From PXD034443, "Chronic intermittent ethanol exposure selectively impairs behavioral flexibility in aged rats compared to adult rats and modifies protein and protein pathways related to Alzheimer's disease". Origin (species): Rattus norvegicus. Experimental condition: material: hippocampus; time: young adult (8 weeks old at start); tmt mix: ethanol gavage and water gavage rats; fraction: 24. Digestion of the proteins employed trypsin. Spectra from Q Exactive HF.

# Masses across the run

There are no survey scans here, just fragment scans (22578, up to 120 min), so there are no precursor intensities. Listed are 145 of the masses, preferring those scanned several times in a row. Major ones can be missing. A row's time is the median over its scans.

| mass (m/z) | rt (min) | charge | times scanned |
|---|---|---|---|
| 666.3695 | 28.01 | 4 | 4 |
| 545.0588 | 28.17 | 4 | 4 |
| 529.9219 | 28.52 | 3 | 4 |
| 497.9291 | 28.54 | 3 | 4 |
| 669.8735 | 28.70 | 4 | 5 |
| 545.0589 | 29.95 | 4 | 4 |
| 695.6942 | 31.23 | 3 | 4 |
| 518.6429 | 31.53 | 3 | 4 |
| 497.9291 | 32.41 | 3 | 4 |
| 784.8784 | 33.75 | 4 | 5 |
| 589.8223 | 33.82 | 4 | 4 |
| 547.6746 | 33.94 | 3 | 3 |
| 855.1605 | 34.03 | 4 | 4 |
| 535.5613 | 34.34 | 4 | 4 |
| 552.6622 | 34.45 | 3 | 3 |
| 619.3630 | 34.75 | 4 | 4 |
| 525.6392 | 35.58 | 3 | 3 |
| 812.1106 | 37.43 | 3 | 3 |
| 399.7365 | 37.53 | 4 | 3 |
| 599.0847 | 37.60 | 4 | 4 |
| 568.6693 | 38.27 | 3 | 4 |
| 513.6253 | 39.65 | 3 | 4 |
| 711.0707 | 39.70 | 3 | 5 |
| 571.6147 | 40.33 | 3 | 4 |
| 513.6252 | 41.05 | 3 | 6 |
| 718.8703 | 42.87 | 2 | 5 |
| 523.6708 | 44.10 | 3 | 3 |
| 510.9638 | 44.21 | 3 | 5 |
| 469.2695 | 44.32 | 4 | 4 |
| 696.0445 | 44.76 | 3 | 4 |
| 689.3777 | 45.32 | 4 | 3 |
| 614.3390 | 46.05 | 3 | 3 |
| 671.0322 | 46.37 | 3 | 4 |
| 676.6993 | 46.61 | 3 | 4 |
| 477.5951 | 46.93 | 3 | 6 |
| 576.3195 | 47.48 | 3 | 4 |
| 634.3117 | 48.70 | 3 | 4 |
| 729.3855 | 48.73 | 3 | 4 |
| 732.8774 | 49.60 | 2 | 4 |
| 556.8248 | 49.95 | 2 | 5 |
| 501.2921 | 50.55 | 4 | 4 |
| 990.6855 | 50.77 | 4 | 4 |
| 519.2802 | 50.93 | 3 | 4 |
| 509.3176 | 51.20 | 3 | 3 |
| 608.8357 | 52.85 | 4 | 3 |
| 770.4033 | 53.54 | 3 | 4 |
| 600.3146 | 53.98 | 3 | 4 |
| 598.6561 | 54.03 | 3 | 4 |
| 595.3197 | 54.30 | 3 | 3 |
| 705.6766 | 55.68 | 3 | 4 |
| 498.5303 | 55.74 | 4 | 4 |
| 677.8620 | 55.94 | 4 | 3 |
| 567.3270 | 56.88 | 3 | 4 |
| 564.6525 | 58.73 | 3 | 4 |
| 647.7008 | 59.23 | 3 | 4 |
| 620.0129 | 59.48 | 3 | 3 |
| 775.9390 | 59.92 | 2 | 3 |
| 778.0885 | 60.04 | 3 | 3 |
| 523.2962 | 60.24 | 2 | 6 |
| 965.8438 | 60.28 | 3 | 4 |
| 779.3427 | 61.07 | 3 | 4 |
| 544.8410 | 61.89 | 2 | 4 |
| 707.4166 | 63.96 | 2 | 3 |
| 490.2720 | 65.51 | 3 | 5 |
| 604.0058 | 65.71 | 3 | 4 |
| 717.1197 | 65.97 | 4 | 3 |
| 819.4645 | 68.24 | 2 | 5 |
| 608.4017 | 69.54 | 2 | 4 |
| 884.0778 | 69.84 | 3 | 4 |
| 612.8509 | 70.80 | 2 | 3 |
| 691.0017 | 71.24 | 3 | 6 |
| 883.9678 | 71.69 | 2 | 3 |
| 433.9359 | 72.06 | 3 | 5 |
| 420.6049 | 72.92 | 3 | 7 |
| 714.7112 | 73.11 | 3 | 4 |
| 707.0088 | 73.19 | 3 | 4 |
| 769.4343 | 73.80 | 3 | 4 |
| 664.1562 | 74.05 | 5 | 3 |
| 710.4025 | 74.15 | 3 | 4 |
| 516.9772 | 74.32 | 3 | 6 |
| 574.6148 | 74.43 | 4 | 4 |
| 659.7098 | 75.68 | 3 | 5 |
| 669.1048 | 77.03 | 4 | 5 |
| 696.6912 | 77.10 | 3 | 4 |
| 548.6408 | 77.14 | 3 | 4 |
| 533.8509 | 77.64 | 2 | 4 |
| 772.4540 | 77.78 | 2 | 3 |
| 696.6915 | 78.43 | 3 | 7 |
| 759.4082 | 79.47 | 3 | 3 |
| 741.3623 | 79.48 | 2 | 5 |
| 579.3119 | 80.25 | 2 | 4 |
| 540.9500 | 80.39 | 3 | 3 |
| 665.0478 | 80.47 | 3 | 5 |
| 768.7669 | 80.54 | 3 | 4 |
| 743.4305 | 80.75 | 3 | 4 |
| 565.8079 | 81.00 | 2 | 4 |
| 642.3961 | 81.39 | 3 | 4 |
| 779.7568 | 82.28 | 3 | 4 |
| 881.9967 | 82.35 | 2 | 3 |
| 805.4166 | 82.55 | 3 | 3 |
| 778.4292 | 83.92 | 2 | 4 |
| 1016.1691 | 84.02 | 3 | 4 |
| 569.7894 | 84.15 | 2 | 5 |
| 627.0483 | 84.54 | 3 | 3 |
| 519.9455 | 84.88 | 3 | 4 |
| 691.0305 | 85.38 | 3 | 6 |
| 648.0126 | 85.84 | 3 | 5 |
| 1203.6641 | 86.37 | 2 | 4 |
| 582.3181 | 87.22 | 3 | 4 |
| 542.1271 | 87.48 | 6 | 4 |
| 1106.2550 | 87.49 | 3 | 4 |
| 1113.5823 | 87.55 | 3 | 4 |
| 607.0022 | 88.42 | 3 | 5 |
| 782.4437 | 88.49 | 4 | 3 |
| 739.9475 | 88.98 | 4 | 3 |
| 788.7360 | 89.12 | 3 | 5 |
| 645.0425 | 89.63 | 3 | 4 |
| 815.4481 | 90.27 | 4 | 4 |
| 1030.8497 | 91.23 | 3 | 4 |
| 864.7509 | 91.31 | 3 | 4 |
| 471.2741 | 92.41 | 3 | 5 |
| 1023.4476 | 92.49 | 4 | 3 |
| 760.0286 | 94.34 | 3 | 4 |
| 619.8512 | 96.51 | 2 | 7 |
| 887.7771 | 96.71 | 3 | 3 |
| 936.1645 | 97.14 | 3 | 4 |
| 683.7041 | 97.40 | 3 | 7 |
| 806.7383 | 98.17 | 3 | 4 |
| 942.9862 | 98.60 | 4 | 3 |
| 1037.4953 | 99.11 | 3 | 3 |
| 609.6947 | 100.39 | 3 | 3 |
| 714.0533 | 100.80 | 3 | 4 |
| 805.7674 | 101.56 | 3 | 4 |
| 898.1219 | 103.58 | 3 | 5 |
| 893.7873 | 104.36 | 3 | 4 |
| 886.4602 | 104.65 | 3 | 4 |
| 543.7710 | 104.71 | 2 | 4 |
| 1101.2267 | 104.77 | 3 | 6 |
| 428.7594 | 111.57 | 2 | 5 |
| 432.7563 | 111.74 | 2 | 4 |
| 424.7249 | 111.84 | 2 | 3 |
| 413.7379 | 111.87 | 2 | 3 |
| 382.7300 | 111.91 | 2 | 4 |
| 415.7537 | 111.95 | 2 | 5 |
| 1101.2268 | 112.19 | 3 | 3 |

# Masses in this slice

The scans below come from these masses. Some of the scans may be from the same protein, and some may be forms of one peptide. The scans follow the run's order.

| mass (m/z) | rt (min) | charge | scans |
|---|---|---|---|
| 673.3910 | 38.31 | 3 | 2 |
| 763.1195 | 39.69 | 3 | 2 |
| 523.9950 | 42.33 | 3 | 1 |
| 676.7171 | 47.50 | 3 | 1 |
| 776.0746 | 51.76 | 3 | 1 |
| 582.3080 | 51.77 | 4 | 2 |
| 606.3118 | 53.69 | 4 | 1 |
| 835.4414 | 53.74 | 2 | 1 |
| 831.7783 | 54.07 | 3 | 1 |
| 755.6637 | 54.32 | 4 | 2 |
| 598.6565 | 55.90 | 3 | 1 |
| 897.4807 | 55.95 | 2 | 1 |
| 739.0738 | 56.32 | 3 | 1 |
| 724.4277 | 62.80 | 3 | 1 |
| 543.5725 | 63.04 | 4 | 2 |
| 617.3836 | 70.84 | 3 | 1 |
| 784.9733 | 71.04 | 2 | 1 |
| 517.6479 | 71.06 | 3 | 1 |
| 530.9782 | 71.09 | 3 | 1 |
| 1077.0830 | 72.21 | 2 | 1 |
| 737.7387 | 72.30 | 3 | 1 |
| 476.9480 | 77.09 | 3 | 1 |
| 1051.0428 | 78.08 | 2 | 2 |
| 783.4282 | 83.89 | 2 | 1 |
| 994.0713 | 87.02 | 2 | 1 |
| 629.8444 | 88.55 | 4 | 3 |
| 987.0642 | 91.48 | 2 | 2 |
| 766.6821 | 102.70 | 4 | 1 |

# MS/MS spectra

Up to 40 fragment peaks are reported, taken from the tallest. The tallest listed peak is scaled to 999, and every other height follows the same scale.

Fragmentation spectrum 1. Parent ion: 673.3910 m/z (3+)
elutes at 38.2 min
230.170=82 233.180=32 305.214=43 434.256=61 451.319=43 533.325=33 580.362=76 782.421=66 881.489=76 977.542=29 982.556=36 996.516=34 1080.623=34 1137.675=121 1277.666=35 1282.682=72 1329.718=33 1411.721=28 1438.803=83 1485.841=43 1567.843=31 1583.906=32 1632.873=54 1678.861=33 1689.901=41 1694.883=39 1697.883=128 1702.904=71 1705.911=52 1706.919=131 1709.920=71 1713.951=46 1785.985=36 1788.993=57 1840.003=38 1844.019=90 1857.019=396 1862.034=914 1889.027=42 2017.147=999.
Best hit: [+304.2071]-EVGK[+304.2071]DVSDEK[+304.2071]
P(correct): 99%
Explained peaks: [(1137.675, "b5"), (1438.803, "b8"), (580.362, "y2"), (881.489, "y5"), (782.421, "y4"), (434.256, "b1"), (1485.841, "y8"), (305.214, "tag ion"), (451.319, "y1"), (996.516, "y6"), (533.325, "b2"), (1567.843, "b9")]

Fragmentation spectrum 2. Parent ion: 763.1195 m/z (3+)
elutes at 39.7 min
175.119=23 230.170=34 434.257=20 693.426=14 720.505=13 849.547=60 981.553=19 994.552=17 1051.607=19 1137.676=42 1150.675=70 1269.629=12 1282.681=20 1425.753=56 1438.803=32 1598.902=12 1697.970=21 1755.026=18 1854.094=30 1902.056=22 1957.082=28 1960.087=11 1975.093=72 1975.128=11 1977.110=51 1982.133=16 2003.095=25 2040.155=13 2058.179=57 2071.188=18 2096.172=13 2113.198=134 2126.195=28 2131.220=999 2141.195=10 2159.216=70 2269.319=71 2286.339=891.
Against scan 1, the neutral mass is about 269.19 Da heavier. The peaks in common include scan 1's b1, b5 and b8. Shifted by that mass: scan 1's y1 to 720.505 (y3 here), y2 to 849.547 (y4 here), y4 to 1051.607 (y6 here), y5 to 1150.675 (y7 here), y8 to 1755.026 (y10 here).
Best hit: [+304.2071]-EVGK[+304.2071]DVSDEK[+304.2071]LR
P(correct): 99%
Explained peaks: [(1150.675, "y7"), (849.547, "y4"), (1137.676, "b5"), (1438.803, "b8"), (1854.094, "y11"), (175.119, "y1"), (434.257, "b1"), (1051.607, "y6"), (1755.026, "y10"), (1982.133, "b10-H2O"), (720.505, "y3")]

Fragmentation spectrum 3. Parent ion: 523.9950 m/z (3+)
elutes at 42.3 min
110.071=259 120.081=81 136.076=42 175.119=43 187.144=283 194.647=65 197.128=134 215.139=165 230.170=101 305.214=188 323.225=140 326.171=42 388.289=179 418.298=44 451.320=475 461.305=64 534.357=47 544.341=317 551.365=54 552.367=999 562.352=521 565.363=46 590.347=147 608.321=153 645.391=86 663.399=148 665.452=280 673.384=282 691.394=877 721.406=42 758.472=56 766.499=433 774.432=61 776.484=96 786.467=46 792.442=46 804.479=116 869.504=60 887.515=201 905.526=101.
Best hit: EK[+304.2071]EITITK[+304.2071]
P(correct): 99%
Explained peaks: [(552.367, "y2"), (691.394, "b3"), (562.352, "b2"), (451.320, "y1"), (766.499, "y4"), (544.341, "b2-H2O"), (187.144, "internal IT-CO"), (673.384, "b3-H2O"), (665.452, "y3"), (887.515, "b5-H2O"), (305.214, "tag ion"), (215.139, "internal IT"), (663.399, "a3"), (197.128, "internal IT-H2O"), (804.479, "b4"), (905.526, "b5"), (776.484, "a4"), (534.357, "a2"), (786.467, "b4-H2O")]

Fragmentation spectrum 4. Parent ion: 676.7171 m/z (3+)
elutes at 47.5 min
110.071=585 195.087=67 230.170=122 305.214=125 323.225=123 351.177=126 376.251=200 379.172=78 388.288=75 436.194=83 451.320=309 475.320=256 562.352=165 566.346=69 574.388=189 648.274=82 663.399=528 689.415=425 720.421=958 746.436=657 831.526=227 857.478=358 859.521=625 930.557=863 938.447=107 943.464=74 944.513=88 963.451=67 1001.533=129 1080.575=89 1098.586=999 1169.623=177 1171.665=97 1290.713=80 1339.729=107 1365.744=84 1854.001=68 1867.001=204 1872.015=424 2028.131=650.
Best hit: [+304.2071]-AVVN[+0.9840]GLAPGSHGPDK[+304.2071]
P(correct): 99%
Explained peaks: [(1098.586, "y8"), (720.421, "y4"), (930.557, "b7"), (746.436, "b5"), (2028.131, "precursor"), (859.521, "b6"), (110.071, "imm. H"), (663.399, "y3"), (689.415, "b4"), (857.478, "y5"), (451.320, "y1"), (475.320, "b2"), (831.526, "a6"), (376.251, "b1"), (574.388, "b3"), (1169.623, "y9"), (1001.533, "y7"), (305.214, "tag ion"), (1339.729, "y11"), (1171.665, "b10"), (1080.575, "y8-H2O"), (944.513, "y6"), (1365.744, "b12"), (436.194, "internal PGSHG"), (1290.713, "b11-H2O"), (379.172, "internal PGSH"), (566.346, "y2"), (195.087, "internal HG")]

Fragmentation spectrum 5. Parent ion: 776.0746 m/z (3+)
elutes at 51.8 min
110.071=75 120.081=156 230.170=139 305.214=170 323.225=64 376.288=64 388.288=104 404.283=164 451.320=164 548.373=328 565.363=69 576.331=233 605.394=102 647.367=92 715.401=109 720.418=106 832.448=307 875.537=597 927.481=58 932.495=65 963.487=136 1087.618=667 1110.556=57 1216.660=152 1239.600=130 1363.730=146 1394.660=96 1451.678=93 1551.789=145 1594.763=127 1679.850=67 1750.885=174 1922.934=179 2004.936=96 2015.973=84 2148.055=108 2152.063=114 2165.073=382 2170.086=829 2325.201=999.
Best hit: [+304.2071]-VGDAQGMFEPDGGGRPK[+304.2071]
P(correct): 98%
Explained peaks: [(1087.618, "y8"), (875.537, "y6"), (548.373, "y2"), (832.448, "b6"), (576.331, "b3"), (1922.934, "y16"), (1750.885, "y14"), (305.214, "tag ion"), (404.283, "b1"), (451.320, "y1"), (120.081, "imm. F"), (1216.660, "y9"), (1363.730, "y10"), (1551.789, "y12"), (963.487, "b7"), (1239.600, "b9"), (1451.678, "b11"), (647.367, "b4"), (1679.850, "y13"), (376.288, "a1"), (1110.556, "b8")]

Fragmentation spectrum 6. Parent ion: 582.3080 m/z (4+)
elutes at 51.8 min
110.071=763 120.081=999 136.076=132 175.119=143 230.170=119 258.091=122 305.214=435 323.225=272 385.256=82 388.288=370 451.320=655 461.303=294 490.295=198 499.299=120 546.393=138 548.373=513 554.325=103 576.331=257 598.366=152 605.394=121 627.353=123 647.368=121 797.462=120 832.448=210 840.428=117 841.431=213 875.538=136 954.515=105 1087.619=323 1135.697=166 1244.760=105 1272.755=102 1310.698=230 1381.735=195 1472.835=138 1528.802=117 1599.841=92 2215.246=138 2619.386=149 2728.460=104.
Same neutral mass as scan 5, in a different charge state and at about the same time. Recurring here: that scan's b3, b4, b6, y1, y2, y6 and y8.
Best hit: [+304.2071]-VGDAQGMFEPDGGGRPK[+304.2071]
P(correct): 98%
Explained peaks: [(120.081, "imm. F"), (451.320, "y1"), (548.373, "y2"), (305.214, "tag ion"), (1087.619, "y8"), (461.303, "b2"), (576.331, "b3"), (832.448, "b6"), (875.538, "y6"), (647.368, "b4"), (840.428, "y13++")]

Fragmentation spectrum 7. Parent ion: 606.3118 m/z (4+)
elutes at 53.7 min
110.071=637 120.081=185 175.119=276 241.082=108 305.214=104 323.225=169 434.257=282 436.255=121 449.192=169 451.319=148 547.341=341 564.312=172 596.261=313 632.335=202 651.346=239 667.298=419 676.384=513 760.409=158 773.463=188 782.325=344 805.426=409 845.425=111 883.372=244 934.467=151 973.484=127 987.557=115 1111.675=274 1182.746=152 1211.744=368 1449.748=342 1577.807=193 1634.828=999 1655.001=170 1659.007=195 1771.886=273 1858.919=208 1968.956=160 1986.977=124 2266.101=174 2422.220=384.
Best hit: [+304.2071]-MQSHGQWFEVDRTEVIR
P(correct): 99%
Explained peaks: [(1634.828, "y13"), (110.071, "imm. H"), (2422.220, "precursor"), (1449.748, "y11"), (175.119, "y1"), (1771.886, "y14"), (651.346, "b3"), (1858.919, "y15"), (632.335, "y10++"), (1577.807, "y12"), (773.463, "y6"), (120.081, "imm. F"), (564.312, "b2"), (1968.956, "y16-H2O"), (973.484, "b6"), (1986.977, "y16"), (436.255, "b1"), (987.557, "y8"), (845.425, "b5"), (305.214, "tag ion")]

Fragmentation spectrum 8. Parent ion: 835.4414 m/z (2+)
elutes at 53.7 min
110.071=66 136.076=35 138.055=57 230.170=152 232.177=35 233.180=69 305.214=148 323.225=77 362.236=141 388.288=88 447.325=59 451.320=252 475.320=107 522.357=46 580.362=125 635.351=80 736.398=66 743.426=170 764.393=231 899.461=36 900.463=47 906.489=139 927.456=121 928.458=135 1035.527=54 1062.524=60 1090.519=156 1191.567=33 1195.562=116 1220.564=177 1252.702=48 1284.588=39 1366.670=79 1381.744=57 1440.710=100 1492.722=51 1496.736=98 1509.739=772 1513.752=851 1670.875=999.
Best hit: [+304.2071]-GIC[+57.0215]EYYEK[+304.2071]
P(correct): 99%
Explained peaks: [(451.320, "y1"), (764.393, "b4"), (743.426, "y3"), (1090.519, "b6"), (305.214, "tag ion"), (362.236, "b1"), (906.489, "y4"), (928.458, "b5 M+1"), (580.362, "y2"), (927.456, "b5"), (1195.562, "y6"), (475.320, "b2"), (635.351, "b3"), (736.398, "a4"), (1062.524, "a6"), (447.325, "a2"), (1035.527, "y5"), (899.461, "a5"), (136.076, "imm. Y")]

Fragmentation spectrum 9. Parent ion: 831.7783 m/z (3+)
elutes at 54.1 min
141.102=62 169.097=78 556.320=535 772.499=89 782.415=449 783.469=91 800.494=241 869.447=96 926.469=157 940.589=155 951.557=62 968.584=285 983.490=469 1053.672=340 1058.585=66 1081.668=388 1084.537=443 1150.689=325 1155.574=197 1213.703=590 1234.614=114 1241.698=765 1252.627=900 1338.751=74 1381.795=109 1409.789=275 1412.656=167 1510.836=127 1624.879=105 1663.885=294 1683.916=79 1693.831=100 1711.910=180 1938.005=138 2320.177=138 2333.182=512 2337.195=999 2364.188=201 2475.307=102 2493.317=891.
Best hit: [+304.2071]-RLPEPALC[+57.0215]PATGGSPEPGAVGR
P(correct): 99%
Explained peaks: [(1252.627, "y14"), (2493.317, "precursor"), (1241.698, "b8"), (1213.703, "a8"), (556.320, "y6"), (983.490, "y11"), (782.415, "y8"), (1084.537, "y12"), (1081.668, "b7"), (1053.672, "a7"), (968.584, "b6"), (1409.789, "b10"), (800.494, "b4"), (1155.574, "y13"), (1711.910, "b14"), (1412.656, "y15"), (926.469, "y10"), (940.589, "a6"), (1938.005, "b16"), (1510.836, "b11"), (1234.614, "y14-H2O"), (1381.795, "a10"), (1624.879, "b13"), (1693.831, "y18"), (869.447, "y9"), (783.469, "b4-NH3"), (772.499, "a4"), (1683.916, "a14"), (169.097, "internal PA"), (1338.751, "b9"), (141.102, "internal PA-CO"), (951.557, "b6-NH3")]

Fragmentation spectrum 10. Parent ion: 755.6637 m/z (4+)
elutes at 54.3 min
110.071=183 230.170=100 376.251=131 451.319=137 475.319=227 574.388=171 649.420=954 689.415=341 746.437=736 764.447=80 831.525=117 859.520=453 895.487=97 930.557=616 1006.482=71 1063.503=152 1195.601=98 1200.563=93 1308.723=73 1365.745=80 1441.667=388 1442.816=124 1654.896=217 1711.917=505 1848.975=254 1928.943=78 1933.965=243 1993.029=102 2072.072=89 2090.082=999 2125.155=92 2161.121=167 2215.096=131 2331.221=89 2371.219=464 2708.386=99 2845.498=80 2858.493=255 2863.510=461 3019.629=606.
Relative to scan 4, this peptide measures about 991.50 Da heavier. Shared peaks include that scan's b2, b3, b4, b5, b6, b7, b12 and y1. Moved by the same mass: scan 4's y3 to 1654.896 (y9 here), y4 to 1711.917 (y10 here), y5 to 1848.975 (y11 here), y7 to 1993.029 (y13 here), y8 to 2090.082 (y14 here).
Best hit: [+304.2071]-AVVN[+0.9840]GLAPGSHGPDK[+304.2071]DMDPTK[+304.2071]
P(correct): 99%
Explained peaks: [(2090.082, "y14"), (649.420, "y3"), (746.437, "b5"), (930.557, "b7"), (3019.629, "precursor"), (1711.917, "y10"), (2371.219, "b18"), (859.520, "b6"), (689.415, "b4"), (1848.975, "y11"), (475.319, "b2"), (1654.896, "y9"), (110.071, "imm. H"), (574.388, "b3"), (2161.121, "y15"), (451.319, "y1"), (376.251, "b1"), (1442.816, "y7"), (831.525, "a6"), (1993.029, "y13"), (895.487, "y5"), (2125.155, "b16"), (2072.072, "y14-H2O"), (2331.221, "y17"), (1365.745, "b12"), (764.447, "y4"), (1308.723, "b11"), (1006.482, "internal PDK[+304.2071]DMD")]

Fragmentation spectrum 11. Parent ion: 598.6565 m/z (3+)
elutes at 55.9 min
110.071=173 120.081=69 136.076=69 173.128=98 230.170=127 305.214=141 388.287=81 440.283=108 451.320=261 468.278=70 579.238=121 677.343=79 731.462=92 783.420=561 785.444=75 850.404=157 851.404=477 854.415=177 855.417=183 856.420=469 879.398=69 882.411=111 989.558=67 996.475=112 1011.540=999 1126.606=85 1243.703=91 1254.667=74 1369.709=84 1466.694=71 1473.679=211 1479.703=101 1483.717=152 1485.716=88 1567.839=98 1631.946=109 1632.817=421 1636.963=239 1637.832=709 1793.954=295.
Best hit: no confident match

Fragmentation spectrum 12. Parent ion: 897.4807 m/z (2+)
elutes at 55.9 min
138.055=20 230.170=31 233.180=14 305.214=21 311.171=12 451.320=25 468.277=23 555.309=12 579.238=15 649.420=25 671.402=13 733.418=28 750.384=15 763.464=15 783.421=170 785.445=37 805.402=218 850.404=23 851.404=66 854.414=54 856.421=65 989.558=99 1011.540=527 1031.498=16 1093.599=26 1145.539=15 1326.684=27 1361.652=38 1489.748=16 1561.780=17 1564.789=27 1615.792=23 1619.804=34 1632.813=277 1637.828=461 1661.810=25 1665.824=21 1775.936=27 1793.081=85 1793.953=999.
Best hit: [+304.2071]-YSLDPENPTK[+304.2071] plus a sodium ion in place of a proton (+21.982 Da), site not determined
P(correct): 90%
Explained peaks: [(1793.953, "precursor"), (1011.540, "y6"), (783.421, "b4"), (1326.684, "y9"), (649.420, "y3"), (451.320, "y1"), (468.277, "b1"), (305.214, "tag ion"), (1031.498, "b6"), (1145.539, "b7"), (763.464, "y4"), (555.309, "b2")]

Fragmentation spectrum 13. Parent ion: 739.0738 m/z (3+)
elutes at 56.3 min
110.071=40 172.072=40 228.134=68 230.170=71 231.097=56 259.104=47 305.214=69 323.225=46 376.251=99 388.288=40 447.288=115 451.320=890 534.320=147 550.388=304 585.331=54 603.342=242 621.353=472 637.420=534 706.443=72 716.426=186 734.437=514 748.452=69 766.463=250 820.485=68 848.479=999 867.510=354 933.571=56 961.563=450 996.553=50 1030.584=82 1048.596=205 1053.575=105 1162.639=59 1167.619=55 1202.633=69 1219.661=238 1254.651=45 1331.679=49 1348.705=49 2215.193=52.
Best hit: [+304.2071]-AASSLNLSNGETESVK[+304.2071]
P(correct): 99%
Explained peaks: [(848.479, "b6"), (451.320, "y1"), (637.420, "y3"), (734.437, "b5"), (621.353, "b4"), (961.563, "b7"), (867.510, "y5"), (550.388, "y2"), (766.463, "y4"), (603.342, "b4-H2O"), (1219.661, "b10"), (1048.596, "b8"), (716.426, "b5-H2O"), (534.320, "b3"), (447.288, "b2"), (1053.575, "y7"), (376.251, "b1"), (1030.584, "b8-H2O"), (706.443, "a5"), (305.214, "tag ion"), (748.452, "y4-H2O"), (1202.633, "b10-NH3"), (228.134, "internal LN"), (820.485, "a6"), (1162.639, "b9"), (231.097, "internal ET"), (933.571, "a7"), (1167.619, "y8"), (2215.193, "precursor"), (996.553, "y6"), (1348.705, "b11"), (1331.679, "b11-NH3"), (259.104, "internal SNG"), (1254.651, "y9"), (172.072, "internal NG")]

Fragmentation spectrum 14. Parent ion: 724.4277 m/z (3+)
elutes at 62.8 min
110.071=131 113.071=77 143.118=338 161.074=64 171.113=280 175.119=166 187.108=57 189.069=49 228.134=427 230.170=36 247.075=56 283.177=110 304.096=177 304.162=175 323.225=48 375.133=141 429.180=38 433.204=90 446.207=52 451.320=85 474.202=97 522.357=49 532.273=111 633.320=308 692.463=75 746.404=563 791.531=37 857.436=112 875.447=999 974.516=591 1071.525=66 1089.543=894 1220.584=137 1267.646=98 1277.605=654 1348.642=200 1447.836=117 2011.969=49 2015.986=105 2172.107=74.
Best hit: HPDK[+304.2071]DLEQLVGIAK[+304.2071]
P(correct): 80%
Explained peaks: [(110.071, "imm. H"), (451.320, "y1"), (692.463, "y4"), (522.357, "y2"), (791.531, "y5")]

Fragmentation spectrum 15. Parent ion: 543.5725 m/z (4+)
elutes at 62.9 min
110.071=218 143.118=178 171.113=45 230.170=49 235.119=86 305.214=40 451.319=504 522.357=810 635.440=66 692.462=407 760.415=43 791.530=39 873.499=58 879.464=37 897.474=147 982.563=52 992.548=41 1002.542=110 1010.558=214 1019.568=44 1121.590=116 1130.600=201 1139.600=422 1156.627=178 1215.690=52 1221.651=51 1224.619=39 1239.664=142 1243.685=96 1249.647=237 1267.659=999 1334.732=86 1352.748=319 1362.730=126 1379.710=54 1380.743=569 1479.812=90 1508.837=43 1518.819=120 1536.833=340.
Best hit: HPDK[+304.2071]DLEQLVGIAK[+304.2071]
P(correct): 99%
Explained peaks: [(1267.659, "b8"), (522.357, "y2"), (1380.743, "b9"), (451.319, "y1"), (1139.600, "b7"), (692.462, "y4"), (1536.833, "b11"), (1352.748, "a9"), (1249.647, "b8-H2O"), (110.071, "imm. H"), (1010.558, "b6"), (143.118, "internal GI-CO"), (897.474, "b5"), (1239.664, "a8"), (1362.730, "b9-H2O"), (1518.819, "b11-H2O"), (1121.590, "b7-H2O"), (1002.542, "internal PDK[+304.2071]DLE"), (1479.812, "b10"), (235.119, "b2"), (635.440, "y3"), (873.499, "internal PDK[+304.2071]DL"), (982.563, "a6"), (171.113, "internal GI"), (1508.837, "a11"), (760.415, "internal PDK[+304.2071]D"), (992.548, "b6-H2O"), (305.214, "tag ion"), (791.530, "y5"), (879.464, "b5-H2O")]

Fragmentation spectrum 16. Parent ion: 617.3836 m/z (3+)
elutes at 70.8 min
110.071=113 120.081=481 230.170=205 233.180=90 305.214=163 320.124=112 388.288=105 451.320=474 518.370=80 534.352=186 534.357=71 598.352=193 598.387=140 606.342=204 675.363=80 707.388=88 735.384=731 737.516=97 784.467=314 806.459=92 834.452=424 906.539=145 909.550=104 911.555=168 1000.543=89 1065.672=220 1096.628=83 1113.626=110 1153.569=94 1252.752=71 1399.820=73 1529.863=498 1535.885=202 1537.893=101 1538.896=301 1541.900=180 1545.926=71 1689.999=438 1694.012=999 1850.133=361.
Best hit: [+304.2071]-K[+304.2071]LTDWFK[+304.2071]
P(correct): 99%
Explained peaks: [(120.081, "imm. F"), (451.320, "y1"), (1850.133, "precursor"), (784.467, "y3"), (305.214, "tag ion"), (598.387, "y2"), (1113.626, "y6"), (737.516, "b1"), (1000.543, "y5"), (1399.820, "b6"), (1252.752, "b5")]

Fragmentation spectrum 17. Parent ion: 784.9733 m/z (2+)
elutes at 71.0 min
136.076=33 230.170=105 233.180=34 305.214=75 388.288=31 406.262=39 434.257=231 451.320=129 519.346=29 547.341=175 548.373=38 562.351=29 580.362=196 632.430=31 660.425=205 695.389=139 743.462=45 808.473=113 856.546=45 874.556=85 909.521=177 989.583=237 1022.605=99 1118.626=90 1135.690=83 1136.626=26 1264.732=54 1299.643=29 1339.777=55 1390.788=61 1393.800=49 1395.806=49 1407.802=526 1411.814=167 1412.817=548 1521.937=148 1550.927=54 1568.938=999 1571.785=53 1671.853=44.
Best hit: [+304.2071]-ELLTLDEK[+304.2071]
P(correct): 99%
Explained peaks: [(1568.938, "precursor"), (989.583, "b6"), (434.257, "b1"), (660.425, "b3"), (580.362, "y2"), (909.521, "y5"), (547.341, "b2"), (695.389, "y3"), (451.320, "y1"), (808.473, "y4"), (1022.605, "y6"), (1118.626, "b7"), (874.556, "b5"), (1135.690, "y7"), (305.214, "tag ion"), (743.462, "b4-H2O"), (856.546, "b5-H2O"), (406.262, "a1"), (632.430, "a3"), (519.346, "a2"), (562.351, "y2-H2O")]

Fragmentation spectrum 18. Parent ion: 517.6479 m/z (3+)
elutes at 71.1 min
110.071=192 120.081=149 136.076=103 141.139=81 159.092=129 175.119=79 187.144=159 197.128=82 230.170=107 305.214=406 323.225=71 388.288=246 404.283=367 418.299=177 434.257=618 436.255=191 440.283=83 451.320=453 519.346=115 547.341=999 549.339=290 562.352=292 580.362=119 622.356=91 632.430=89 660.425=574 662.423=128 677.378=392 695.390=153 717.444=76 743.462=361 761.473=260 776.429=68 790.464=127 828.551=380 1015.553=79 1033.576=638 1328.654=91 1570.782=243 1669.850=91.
Best hit: unknown

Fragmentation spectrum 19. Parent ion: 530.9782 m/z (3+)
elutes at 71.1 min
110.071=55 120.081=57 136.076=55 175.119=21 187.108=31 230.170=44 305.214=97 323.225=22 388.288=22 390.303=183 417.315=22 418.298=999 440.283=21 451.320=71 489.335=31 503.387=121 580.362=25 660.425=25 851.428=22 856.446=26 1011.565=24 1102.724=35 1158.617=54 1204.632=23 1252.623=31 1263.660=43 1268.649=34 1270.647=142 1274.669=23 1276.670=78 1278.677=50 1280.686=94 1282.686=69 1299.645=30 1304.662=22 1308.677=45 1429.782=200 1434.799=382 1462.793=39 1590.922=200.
Best hit: none found

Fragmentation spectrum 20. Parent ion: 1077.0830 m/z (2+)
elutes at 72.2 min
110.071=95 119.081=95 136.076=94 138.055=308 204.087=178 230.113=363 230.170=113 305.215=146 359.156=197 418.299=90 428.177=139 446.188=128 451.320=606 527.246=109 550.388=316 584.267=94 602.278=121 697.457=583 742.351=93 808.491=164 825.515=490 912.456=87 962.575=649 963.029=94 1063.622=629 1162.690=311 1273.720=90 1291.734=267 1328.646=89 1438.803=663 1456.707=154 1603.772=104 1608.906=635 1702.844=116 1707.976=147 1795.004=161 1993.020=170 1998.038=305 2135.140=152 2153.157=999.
Best hit: TQESVGIFEVTHQFVK[+304.2071]
P(correct): 99%
Explained peaks: [(2153.157, "precursor"), (1438.803, "y9"), (962.575, "y5"), (1608.906, "y11"), (1063.622, "y6"), (451.320, "y1"), (697.457, "y3"), (825.515, "y4"), (230.113, "b2"), (550.388, "y2"), (1162.690, "y7"), (1291.734, "y8"), (359.156, "b3"), (808.491, "y4-NH3"), (1795.004, "y13"), (1456.707, "b13"), (1707.976, "y12"), (305.215, "tag ion"), (428.177, "b4-H2O"), (446.188, "b4"), (602.278, "b6"), (1702.844, "b15"), (527.246, "b5-H2O"), (1603.772, "b14"), (110.071, "imm. H"), (584.267, "b6-H2O"), (1273.720, "y8-H2O"), (1328.646, "b12")]

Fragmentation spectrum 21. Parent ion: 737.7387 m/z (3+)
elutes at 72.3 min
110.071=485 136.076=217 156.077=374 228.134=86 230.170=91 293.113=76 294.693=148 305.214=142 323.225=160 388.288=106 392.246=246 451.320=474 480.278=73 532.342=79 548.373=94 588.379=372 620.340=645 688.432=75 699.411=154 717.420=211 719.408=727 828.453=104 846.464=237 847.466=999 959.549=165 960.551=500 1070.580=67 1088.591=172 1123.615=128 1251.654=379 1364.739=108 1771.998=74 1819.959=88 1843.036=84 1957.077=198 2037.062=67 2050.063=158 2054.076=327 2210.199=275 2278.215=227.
Best hit: [+304.2071]-SPMVQIYELEEHK[+304.2071]
P(correct): 99%
Explained peaks: [(847.466, "b5"), (719.408, "b4"), (620.340, "b3"), (960.551, "b6"), (110.071, "imm. H"), (451.320, "y1"), (1251.654, "y7"), (588.379, "y2"), (392.246, "b1"), (846.464, "y4"), (136.076, "imm. Y"), (717.420, "y3"), (1088.591, "y6"), (959.549, "y5"), (699.411, "y3-H2O"), (294.693, "y2++"), (305.214, "tag ion"), (1123.615, "b7"), (1364.739, "y8"), (828.453, "y4-H2O"), (1819.959, "y12"), (228.134, "internal VQ"), (293.113, "internal YE"), (480.278, "y5++"), (1070.580, "y6-H2O")]

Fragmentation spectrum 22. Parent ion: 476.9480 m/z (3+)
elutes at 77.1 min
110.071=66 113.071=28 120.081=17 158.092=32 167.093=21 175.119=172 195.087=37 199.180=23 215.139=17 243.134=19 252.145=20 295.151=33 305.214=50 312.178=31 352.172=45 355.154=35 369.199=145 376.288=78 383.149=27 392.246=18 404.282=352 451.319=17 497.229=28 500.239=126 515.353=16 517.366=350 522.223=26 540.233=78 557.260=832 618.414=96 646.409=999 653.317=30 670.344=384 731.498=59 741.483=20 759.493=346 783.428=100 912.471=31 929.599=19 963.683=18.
Best hit: [+304.2071]-VLELLGMGHR
P(correct): 99%
Explained peaks: [(646.409, "b3"), (557.260, "y5"), (670.344, "y6"), (404.282, "b1"), (517.366, "b2"), (759.493, "b4"), (175.119, "y1"), (369.199, "y3"), (500.239, "y4"), (783.428, "y7"), (618.414, "a3"), (540.233, "y5-NH3"), (376.288, "a1"), (110.071, "imm. H"), (731.498, "a4"), (305.214, "tag ion"), (352.172, "y3-NH3"), (195.087, "internal GH"), (295.151, "y2-NH3"), (158.092, "y1-NH3"), (312.178, "y2"), (912.471, "y8"), (653.317, "y6-NH3"), (383.149, "internal GMGH"), (167.093, "internal GH-CO"), (741.483, "b4-H2O"), (243.134, "internal LE"), (929.599, "b6"), (215.139, "internal LE-CO")]

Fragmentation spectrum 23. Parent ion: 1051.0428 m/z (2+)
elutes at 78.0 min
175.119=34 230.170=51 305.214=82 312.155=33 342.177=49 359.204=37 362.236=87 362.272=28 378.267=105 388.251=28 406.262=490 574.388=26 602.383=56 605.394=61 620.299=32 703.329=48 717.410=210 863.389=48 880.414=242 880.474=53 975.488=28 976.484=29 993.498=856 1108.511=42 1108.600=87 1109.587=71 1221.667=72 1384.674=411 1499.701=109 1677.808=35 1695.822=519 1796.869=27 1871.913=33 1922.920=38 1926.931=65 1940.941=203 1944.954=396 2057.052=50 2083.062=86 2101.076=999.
Best hit: [+304.2071]-TPVDYIDLPYSSSPSR
P(correct): 99%
Explained peaks: [(2101.076, "precursor"), (993.498, "y9"), (1695.822, "y15"), (406.262, "b1"), (1384.674, "y12"), (880.414, "y8"), (717.410, "b4"), (1499.701, "y13"), (378.267, "a1"), (305.214, "tag ion"), (1221.667, "b8"), (602.383, "b3"), (880.474, "b5"), (342.177, "y3-NH3"), (863.389, "y8-NH3"), (703.329, "internal PVDYID"), (359.204, "y3"), (1677.808, "y15-H2O"), (175.119, "y1"), (312.155, "internal PVD"), (620.299, "y6"), (976.484, "y9-H2O M+1"), (975.488, "y9-H2O"), (574.388, "a3")]

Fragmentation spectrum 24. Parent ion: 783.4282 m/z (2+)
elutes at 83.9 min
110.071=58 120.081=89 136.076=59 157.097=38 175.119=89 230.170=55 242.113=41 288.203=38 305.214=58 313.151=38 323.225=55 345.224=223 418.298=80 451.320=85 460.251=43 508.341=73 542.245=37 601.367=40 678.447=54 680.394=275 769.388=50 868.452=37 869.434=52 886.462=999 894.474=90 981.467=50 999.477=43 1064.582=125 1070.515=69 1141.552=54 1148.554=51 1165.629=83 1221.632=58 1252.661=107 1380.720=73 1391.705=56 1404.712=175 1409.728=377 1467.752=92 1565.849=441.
Best hit: [+304.2071]-LFDPSLEDIGR
P(correct): 99%
Explained peaks: [(886.462, "y8"), (1565.849, "precursor"), (680.394, "b3"), (345.224, "y3"), (120.081, "imm. F"), (175.119, "y1"), (418.298, "b1"), (305.214, "tag ion"), (1221.632, "b8"), (869.434, "y8-NH3"), (1148.554, "y10"), (460.251, "y4"), (868.452, "y8-H2O"), (542.245, "internal PSLED")]

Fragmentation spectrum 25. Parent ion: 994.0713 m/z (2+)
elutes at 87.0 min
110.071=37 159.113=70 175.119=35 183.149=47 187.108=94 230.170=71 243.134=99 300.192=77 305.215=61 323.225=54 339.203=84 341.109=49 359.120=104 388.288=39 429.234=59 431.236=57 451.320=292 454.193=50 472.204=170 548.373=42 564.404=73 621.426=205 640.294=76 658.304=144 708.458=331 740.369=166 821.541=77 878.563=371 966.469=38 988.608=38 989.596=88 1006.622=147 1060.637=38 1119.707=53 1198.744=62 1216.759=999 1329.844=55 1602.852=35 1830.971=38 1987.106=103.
Best hit: SVLEGGDIPLQGLSGLK[+304.2071]
P(correct): 99%
Explained peaks: [(1216.759, "y9"), (878.563, "y6"), (708.458, "y4"), (451.320, "y1"), (621.426, "y3"), (1006.622, "y7"), (658.304, "b7"), (359.120, "internal EGGD"), (243.134, "internal LE"), (187.108, "b2"), (989.596, "y7-NH3"), (339.203, "internal PLQ"), (300.192, "b3"), (821.541, "y5"), (640.294, "b7-H2O"), (564.404, "y2"), (159.113, "a2"), (1198.744, "y9-H2O"), (305.215, "tag ion"), (429.234, "b4"), (1329.844, "y10"), (1119.707, "y8"), (988.608, "y7-H2O")]

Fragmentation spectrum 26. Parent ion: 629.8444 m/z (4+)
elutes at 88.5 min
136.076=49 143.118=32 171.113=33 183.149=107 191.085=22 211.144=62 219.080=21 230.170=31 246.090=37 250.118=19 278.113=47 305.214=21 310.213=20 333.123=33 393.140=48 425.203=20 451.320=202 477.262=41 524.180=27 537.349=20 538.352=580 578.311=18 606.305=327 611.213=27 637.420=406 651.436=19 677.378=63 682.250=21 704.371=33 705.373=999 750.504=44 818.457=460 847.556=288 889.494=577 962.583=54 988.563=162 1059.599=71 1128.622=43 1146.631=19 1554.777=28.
Best hit: [+304.2071]-GDEVIAVASMNYDPIVSK[+304.2071]
P(correct): 99%
Explained peaks: [(705.373, "b4"), (538.352, "y2"), (889.494, "b6"), (818.457, "b5"), (637.420, "y3"), (606.305, "b3"), (847.556, "y5"), (451.320, "y1"), (988.563, "b7"), (183.149, "internal PI-CO"), (1059.599, "b8"), (677.378, "a4"), (211.144, "internal PI"), (962.583, "y6"), (136.076, "imm. Y"), (393.140, "internal NYD"), (278.113, "internal NY"), (750.504, "y4"), (1128.622, "b9-H2O"), (477.262, "b2"), (246.090, "internal MN"), (171.113, "internal AV"), (333.123, "internal SMN"), (143.118, "internal AV-CO"), (1554.777, "b12"), (524.180, "internal MNYD"), (191.085, "internal SM-CO"), (219.080, "internal SM"), (305.214, "tag ion"), (310.213, "internal PIV"), (250.118, "internal NY-CO"), (1146.631, "b9"), (578.311, "a3")]

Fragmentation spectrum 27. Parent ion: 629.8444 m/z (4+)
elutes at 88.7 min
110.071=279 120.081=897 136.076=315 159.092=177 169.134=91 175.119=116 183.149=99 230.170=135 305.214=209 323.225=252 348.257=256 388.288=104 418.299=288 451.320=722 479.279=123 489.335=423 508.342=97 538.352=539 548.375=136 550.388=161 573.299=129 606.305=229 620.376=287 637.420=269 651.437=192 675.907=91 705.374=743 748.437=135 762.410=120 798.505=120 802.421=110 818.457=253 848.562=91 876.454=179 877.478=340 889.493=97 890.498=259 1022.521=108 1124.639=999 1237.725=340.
Same precursor as scan 26 and at about the same time. The peaks in common include scan 26's b3, b4, b5, b6, y1, y2 and y3.
Best hit: [+304.2071]-GDEVIAVASMNYDPIVSK[+304.2071]
P(correct): 90%
Explained peaks: [(705.374, "b4"), (451.320, "y1"), (538.352, "y2"), (136.076, "imm. Y"), (637.420, "y3"), (818.457, "b5"), (606.305, "b3"), (305.214, "tag ion"), (889.493, "b6")]

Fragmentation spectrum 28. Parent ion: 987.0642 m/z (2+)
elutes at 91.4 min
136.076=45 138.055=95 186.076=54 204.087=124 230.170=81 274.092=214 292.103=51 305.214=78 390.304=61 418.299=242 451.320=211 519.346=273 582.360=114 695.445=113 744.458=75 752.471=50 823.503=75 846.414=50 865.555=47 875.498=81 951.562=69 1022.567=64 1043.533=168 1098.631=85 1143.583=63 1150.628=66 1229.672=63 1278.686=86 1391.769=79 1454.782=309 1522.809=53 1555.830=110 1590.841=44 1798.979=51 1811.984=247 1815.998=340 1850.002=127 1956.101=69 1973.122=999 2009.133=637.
Best hit: [+304.2071]-LTPQMFQQLMK[+304.2071]
P(correct): 99%
Explained peaks: [(1973.122, "precursor"), (1454.782, "y9"), (519.346, "b2"), (418.299, "b1"), (451.320, "y1"), (582.360, "y2"), (695.445, "y3"), (1555.830, "y10"), (1278.686, "b8"), (1098.631, "y6"), (875.498, "b5"), (1391.769, "b9"), (305.214, "tag ion"), (744.458, "b4"), (823.503, "y4"), (951.562, "y5"), (1150.628, "b7"), (1022.567, "b6"), (1229.672, "y7"), (390.304, "a1"), (1522.809, "b10")]

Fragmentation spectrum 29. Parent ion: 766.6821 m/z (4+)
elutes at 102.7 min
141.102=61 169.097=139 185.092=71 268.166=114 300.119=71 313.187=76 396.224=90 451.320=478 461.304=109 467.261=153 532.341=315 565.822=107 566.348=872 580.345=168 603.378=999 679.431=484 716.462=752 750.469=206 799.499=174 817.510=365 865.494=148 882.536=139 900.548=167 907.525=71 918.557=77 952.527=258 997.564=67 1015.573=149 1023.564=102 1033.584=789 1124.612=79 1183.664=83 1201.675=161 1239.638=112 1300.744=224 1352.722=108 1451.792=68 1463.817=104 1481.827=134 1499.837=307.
Best hit: [+304.2071]-GVAALTTDPAVQAIVLDTASDALDK[+304.2071]
P(correct): 99%
Explained peaks: [(603.378, "b4"), (566.348, "y2"), (1033.584, "b8"), (716.462, "b5"), (679.431, "y3"), (451.320, "y1"), (817.510, "b6"), (532.341, "b3"), (1499.837, "b13"), (952.527, "y6"), (1300.744, "b11"), (750.469, "y4"), (799.499, "b6-H2O"), (580.345, "internal PAVQAI"), (900.548, "b7-H2O"), (1201.675, "b10"), (467.261, "internal PAVQA"), (1015.573, "b8-H2O"), (865.494, "y5"), (169.097, "internal PA"), (1481.827, "b13-H2O"), (268.166, "internal PAV"), (1239.638, "y9"), (461.304, "b2"), (1352.722, "y10"), (1023.564, "y7"), (396.224, "internal PAVQ"), (1183.664, "b10-H2O"), (1124.612, "y8"), (918.557, "b7"), (313.187, "internal QAI"), (1451.792, "y11"), (141.102, "internal PA-CO")]

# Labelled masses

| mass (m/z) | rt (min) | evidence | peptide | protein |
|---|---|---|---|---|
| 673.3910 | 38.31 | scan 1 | [+304.2071]-EVGK[+304.2071]DVSDEK[+304.2071] | Cs |
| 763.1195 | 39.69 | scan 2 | [+304.2071]-EVGK[+304.2071]DVSDEK[+304.2071]LR | Cs |
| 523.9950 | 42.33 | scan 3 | EK[+304.2071]EITITK[+304.2071] | Slc8a2 |
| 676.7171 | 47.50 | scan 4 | [+304.2071]-AVVN[+0.9840]GLAPGSHGPDK[+304.2071] | Sorbs1 |
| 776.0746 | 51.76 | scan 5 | [+304.2071]-VGDAQGMFEPDGGGRPK[+304.2071] | Slc8a2 |
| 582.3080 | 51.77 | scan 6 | [+304.2071]-VGDAQGMFEPDGGGRPK[+304.2071] | Slc8a2 |
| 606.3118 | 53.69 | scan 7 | [+304.2071]-MQSHGQWFEVDRTEVIR | Cpne4 |
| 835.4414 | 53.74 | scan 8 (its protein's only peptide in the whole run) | [+304.2071]-GIC[+57.0215]EYYEK[+304.2071] | Sugt1 (rests on one peptide) |
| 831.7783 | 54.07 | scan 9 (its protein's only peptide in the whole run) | [+304.2071]-RLPEPALC[+57.0215]PATGGSPEPGAVGR | Cacna1e (rests on one peptide) |
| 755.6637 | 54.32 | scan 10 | [+304.2071]-AVVN[+0.9840]GLAPGSHGPDK[+304.2071]DMDPTK[+304.2071] | a variant or close relative of Sorbs1 |
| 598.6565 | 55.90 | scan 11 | no label | - |
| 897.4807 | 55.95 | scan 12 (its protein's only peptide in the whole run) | [+304.2071]-YSLDPENPTK[+304.2071] with a sodium ion in place of a proton (+21.982 Da); the site is not settled | Rpl17 (rests on one peptide) |
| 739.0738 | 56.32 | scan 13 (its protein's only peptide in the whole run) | [+304.2071]-AASSLNLSNGETESVK[+304.2071] | Map4k4 (rests on one peptide) |
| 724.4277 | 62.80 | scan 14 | HPDK[+304.2071]DLEQLVGIAK[+304.2071] (uncertain) | Slc8a2, if the peptide is right |
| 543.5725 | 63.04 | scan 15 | HPDK[+304.2071]DLEQLVGIAK[+304.2071] | Slc8a2 |
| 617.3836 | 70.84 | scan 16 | [+304.2071]-K[+304.2071]LTDWFK[+304.2071] | Gcn1 |
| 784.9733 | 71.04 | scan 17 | [+304.2071]-ELLTLDEK[+304.2071] | Rps9 |
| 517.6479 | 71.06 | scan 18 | no label | - |
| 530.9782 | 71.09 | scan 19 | no label | - |
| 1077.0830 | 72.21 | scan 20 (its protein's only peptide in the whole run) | TQESVGIFEVTHQFVK[+304.2071] | Czib (rests on one peptide) |
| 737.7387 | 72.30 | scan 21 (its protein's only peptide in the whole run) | [+304.2071]-SPMVQIYELEEHK[+304.2071] | Prkag2 (rests on one peptide) |
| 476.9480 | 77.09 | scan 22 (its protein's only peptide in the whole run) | [+304.2071]-VLELLGMGHR | Rabgap1l (rests on one peptide) |
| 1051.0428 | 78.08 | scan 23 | [+304.2071]-TPVDYIDLPYSSSPSR | Sorbs1 |
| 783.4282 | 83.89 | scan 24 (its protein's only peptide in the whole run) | [+304.2071]-LFDPSLEDIGR | Gtpbp8 (rests on one peptide) |
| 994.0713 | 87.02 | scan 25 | SVLEGGDIPLQGLSGLK[+304.2071] | Sorbs1 |
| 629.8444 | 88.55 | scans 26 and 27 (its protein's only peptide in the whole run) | [+304.2071]-GDEVIAVASMNYDPIVSK[+304.2071] | Aifm3 (rests on one peptide) |
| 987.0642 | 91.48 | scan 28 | [+304.2071]-LTPQMFQQLMK[+304.2071] | Eif4g1 |
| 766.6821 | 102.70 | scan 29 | [+304.2071]-GVAALTTDPAVQAIVLDTASDALDK[+304.2071] | Tln1 |

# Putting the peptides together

- Scans 1 and 2: 2 peptides of Citrate synthase, mitochondrial (Cs, Q8VHF5). These scans cover residues 318-329 of its 466 residues.
- Scans 3, 5, 6 and 15: 3 peptides of Sodium/calcium exchanger 2 (Slc8a2, P48768). These scans cover residues 104-111, 326-339 and 487-503 of its 921 residues. Scan 14 may belong here too.
- Scans 4, 10, 23 and 25: 4 peptides of Sorbin and SH3 domain containing 1 (Sorbs1, A0ABK0LDC1) or of its close relatives.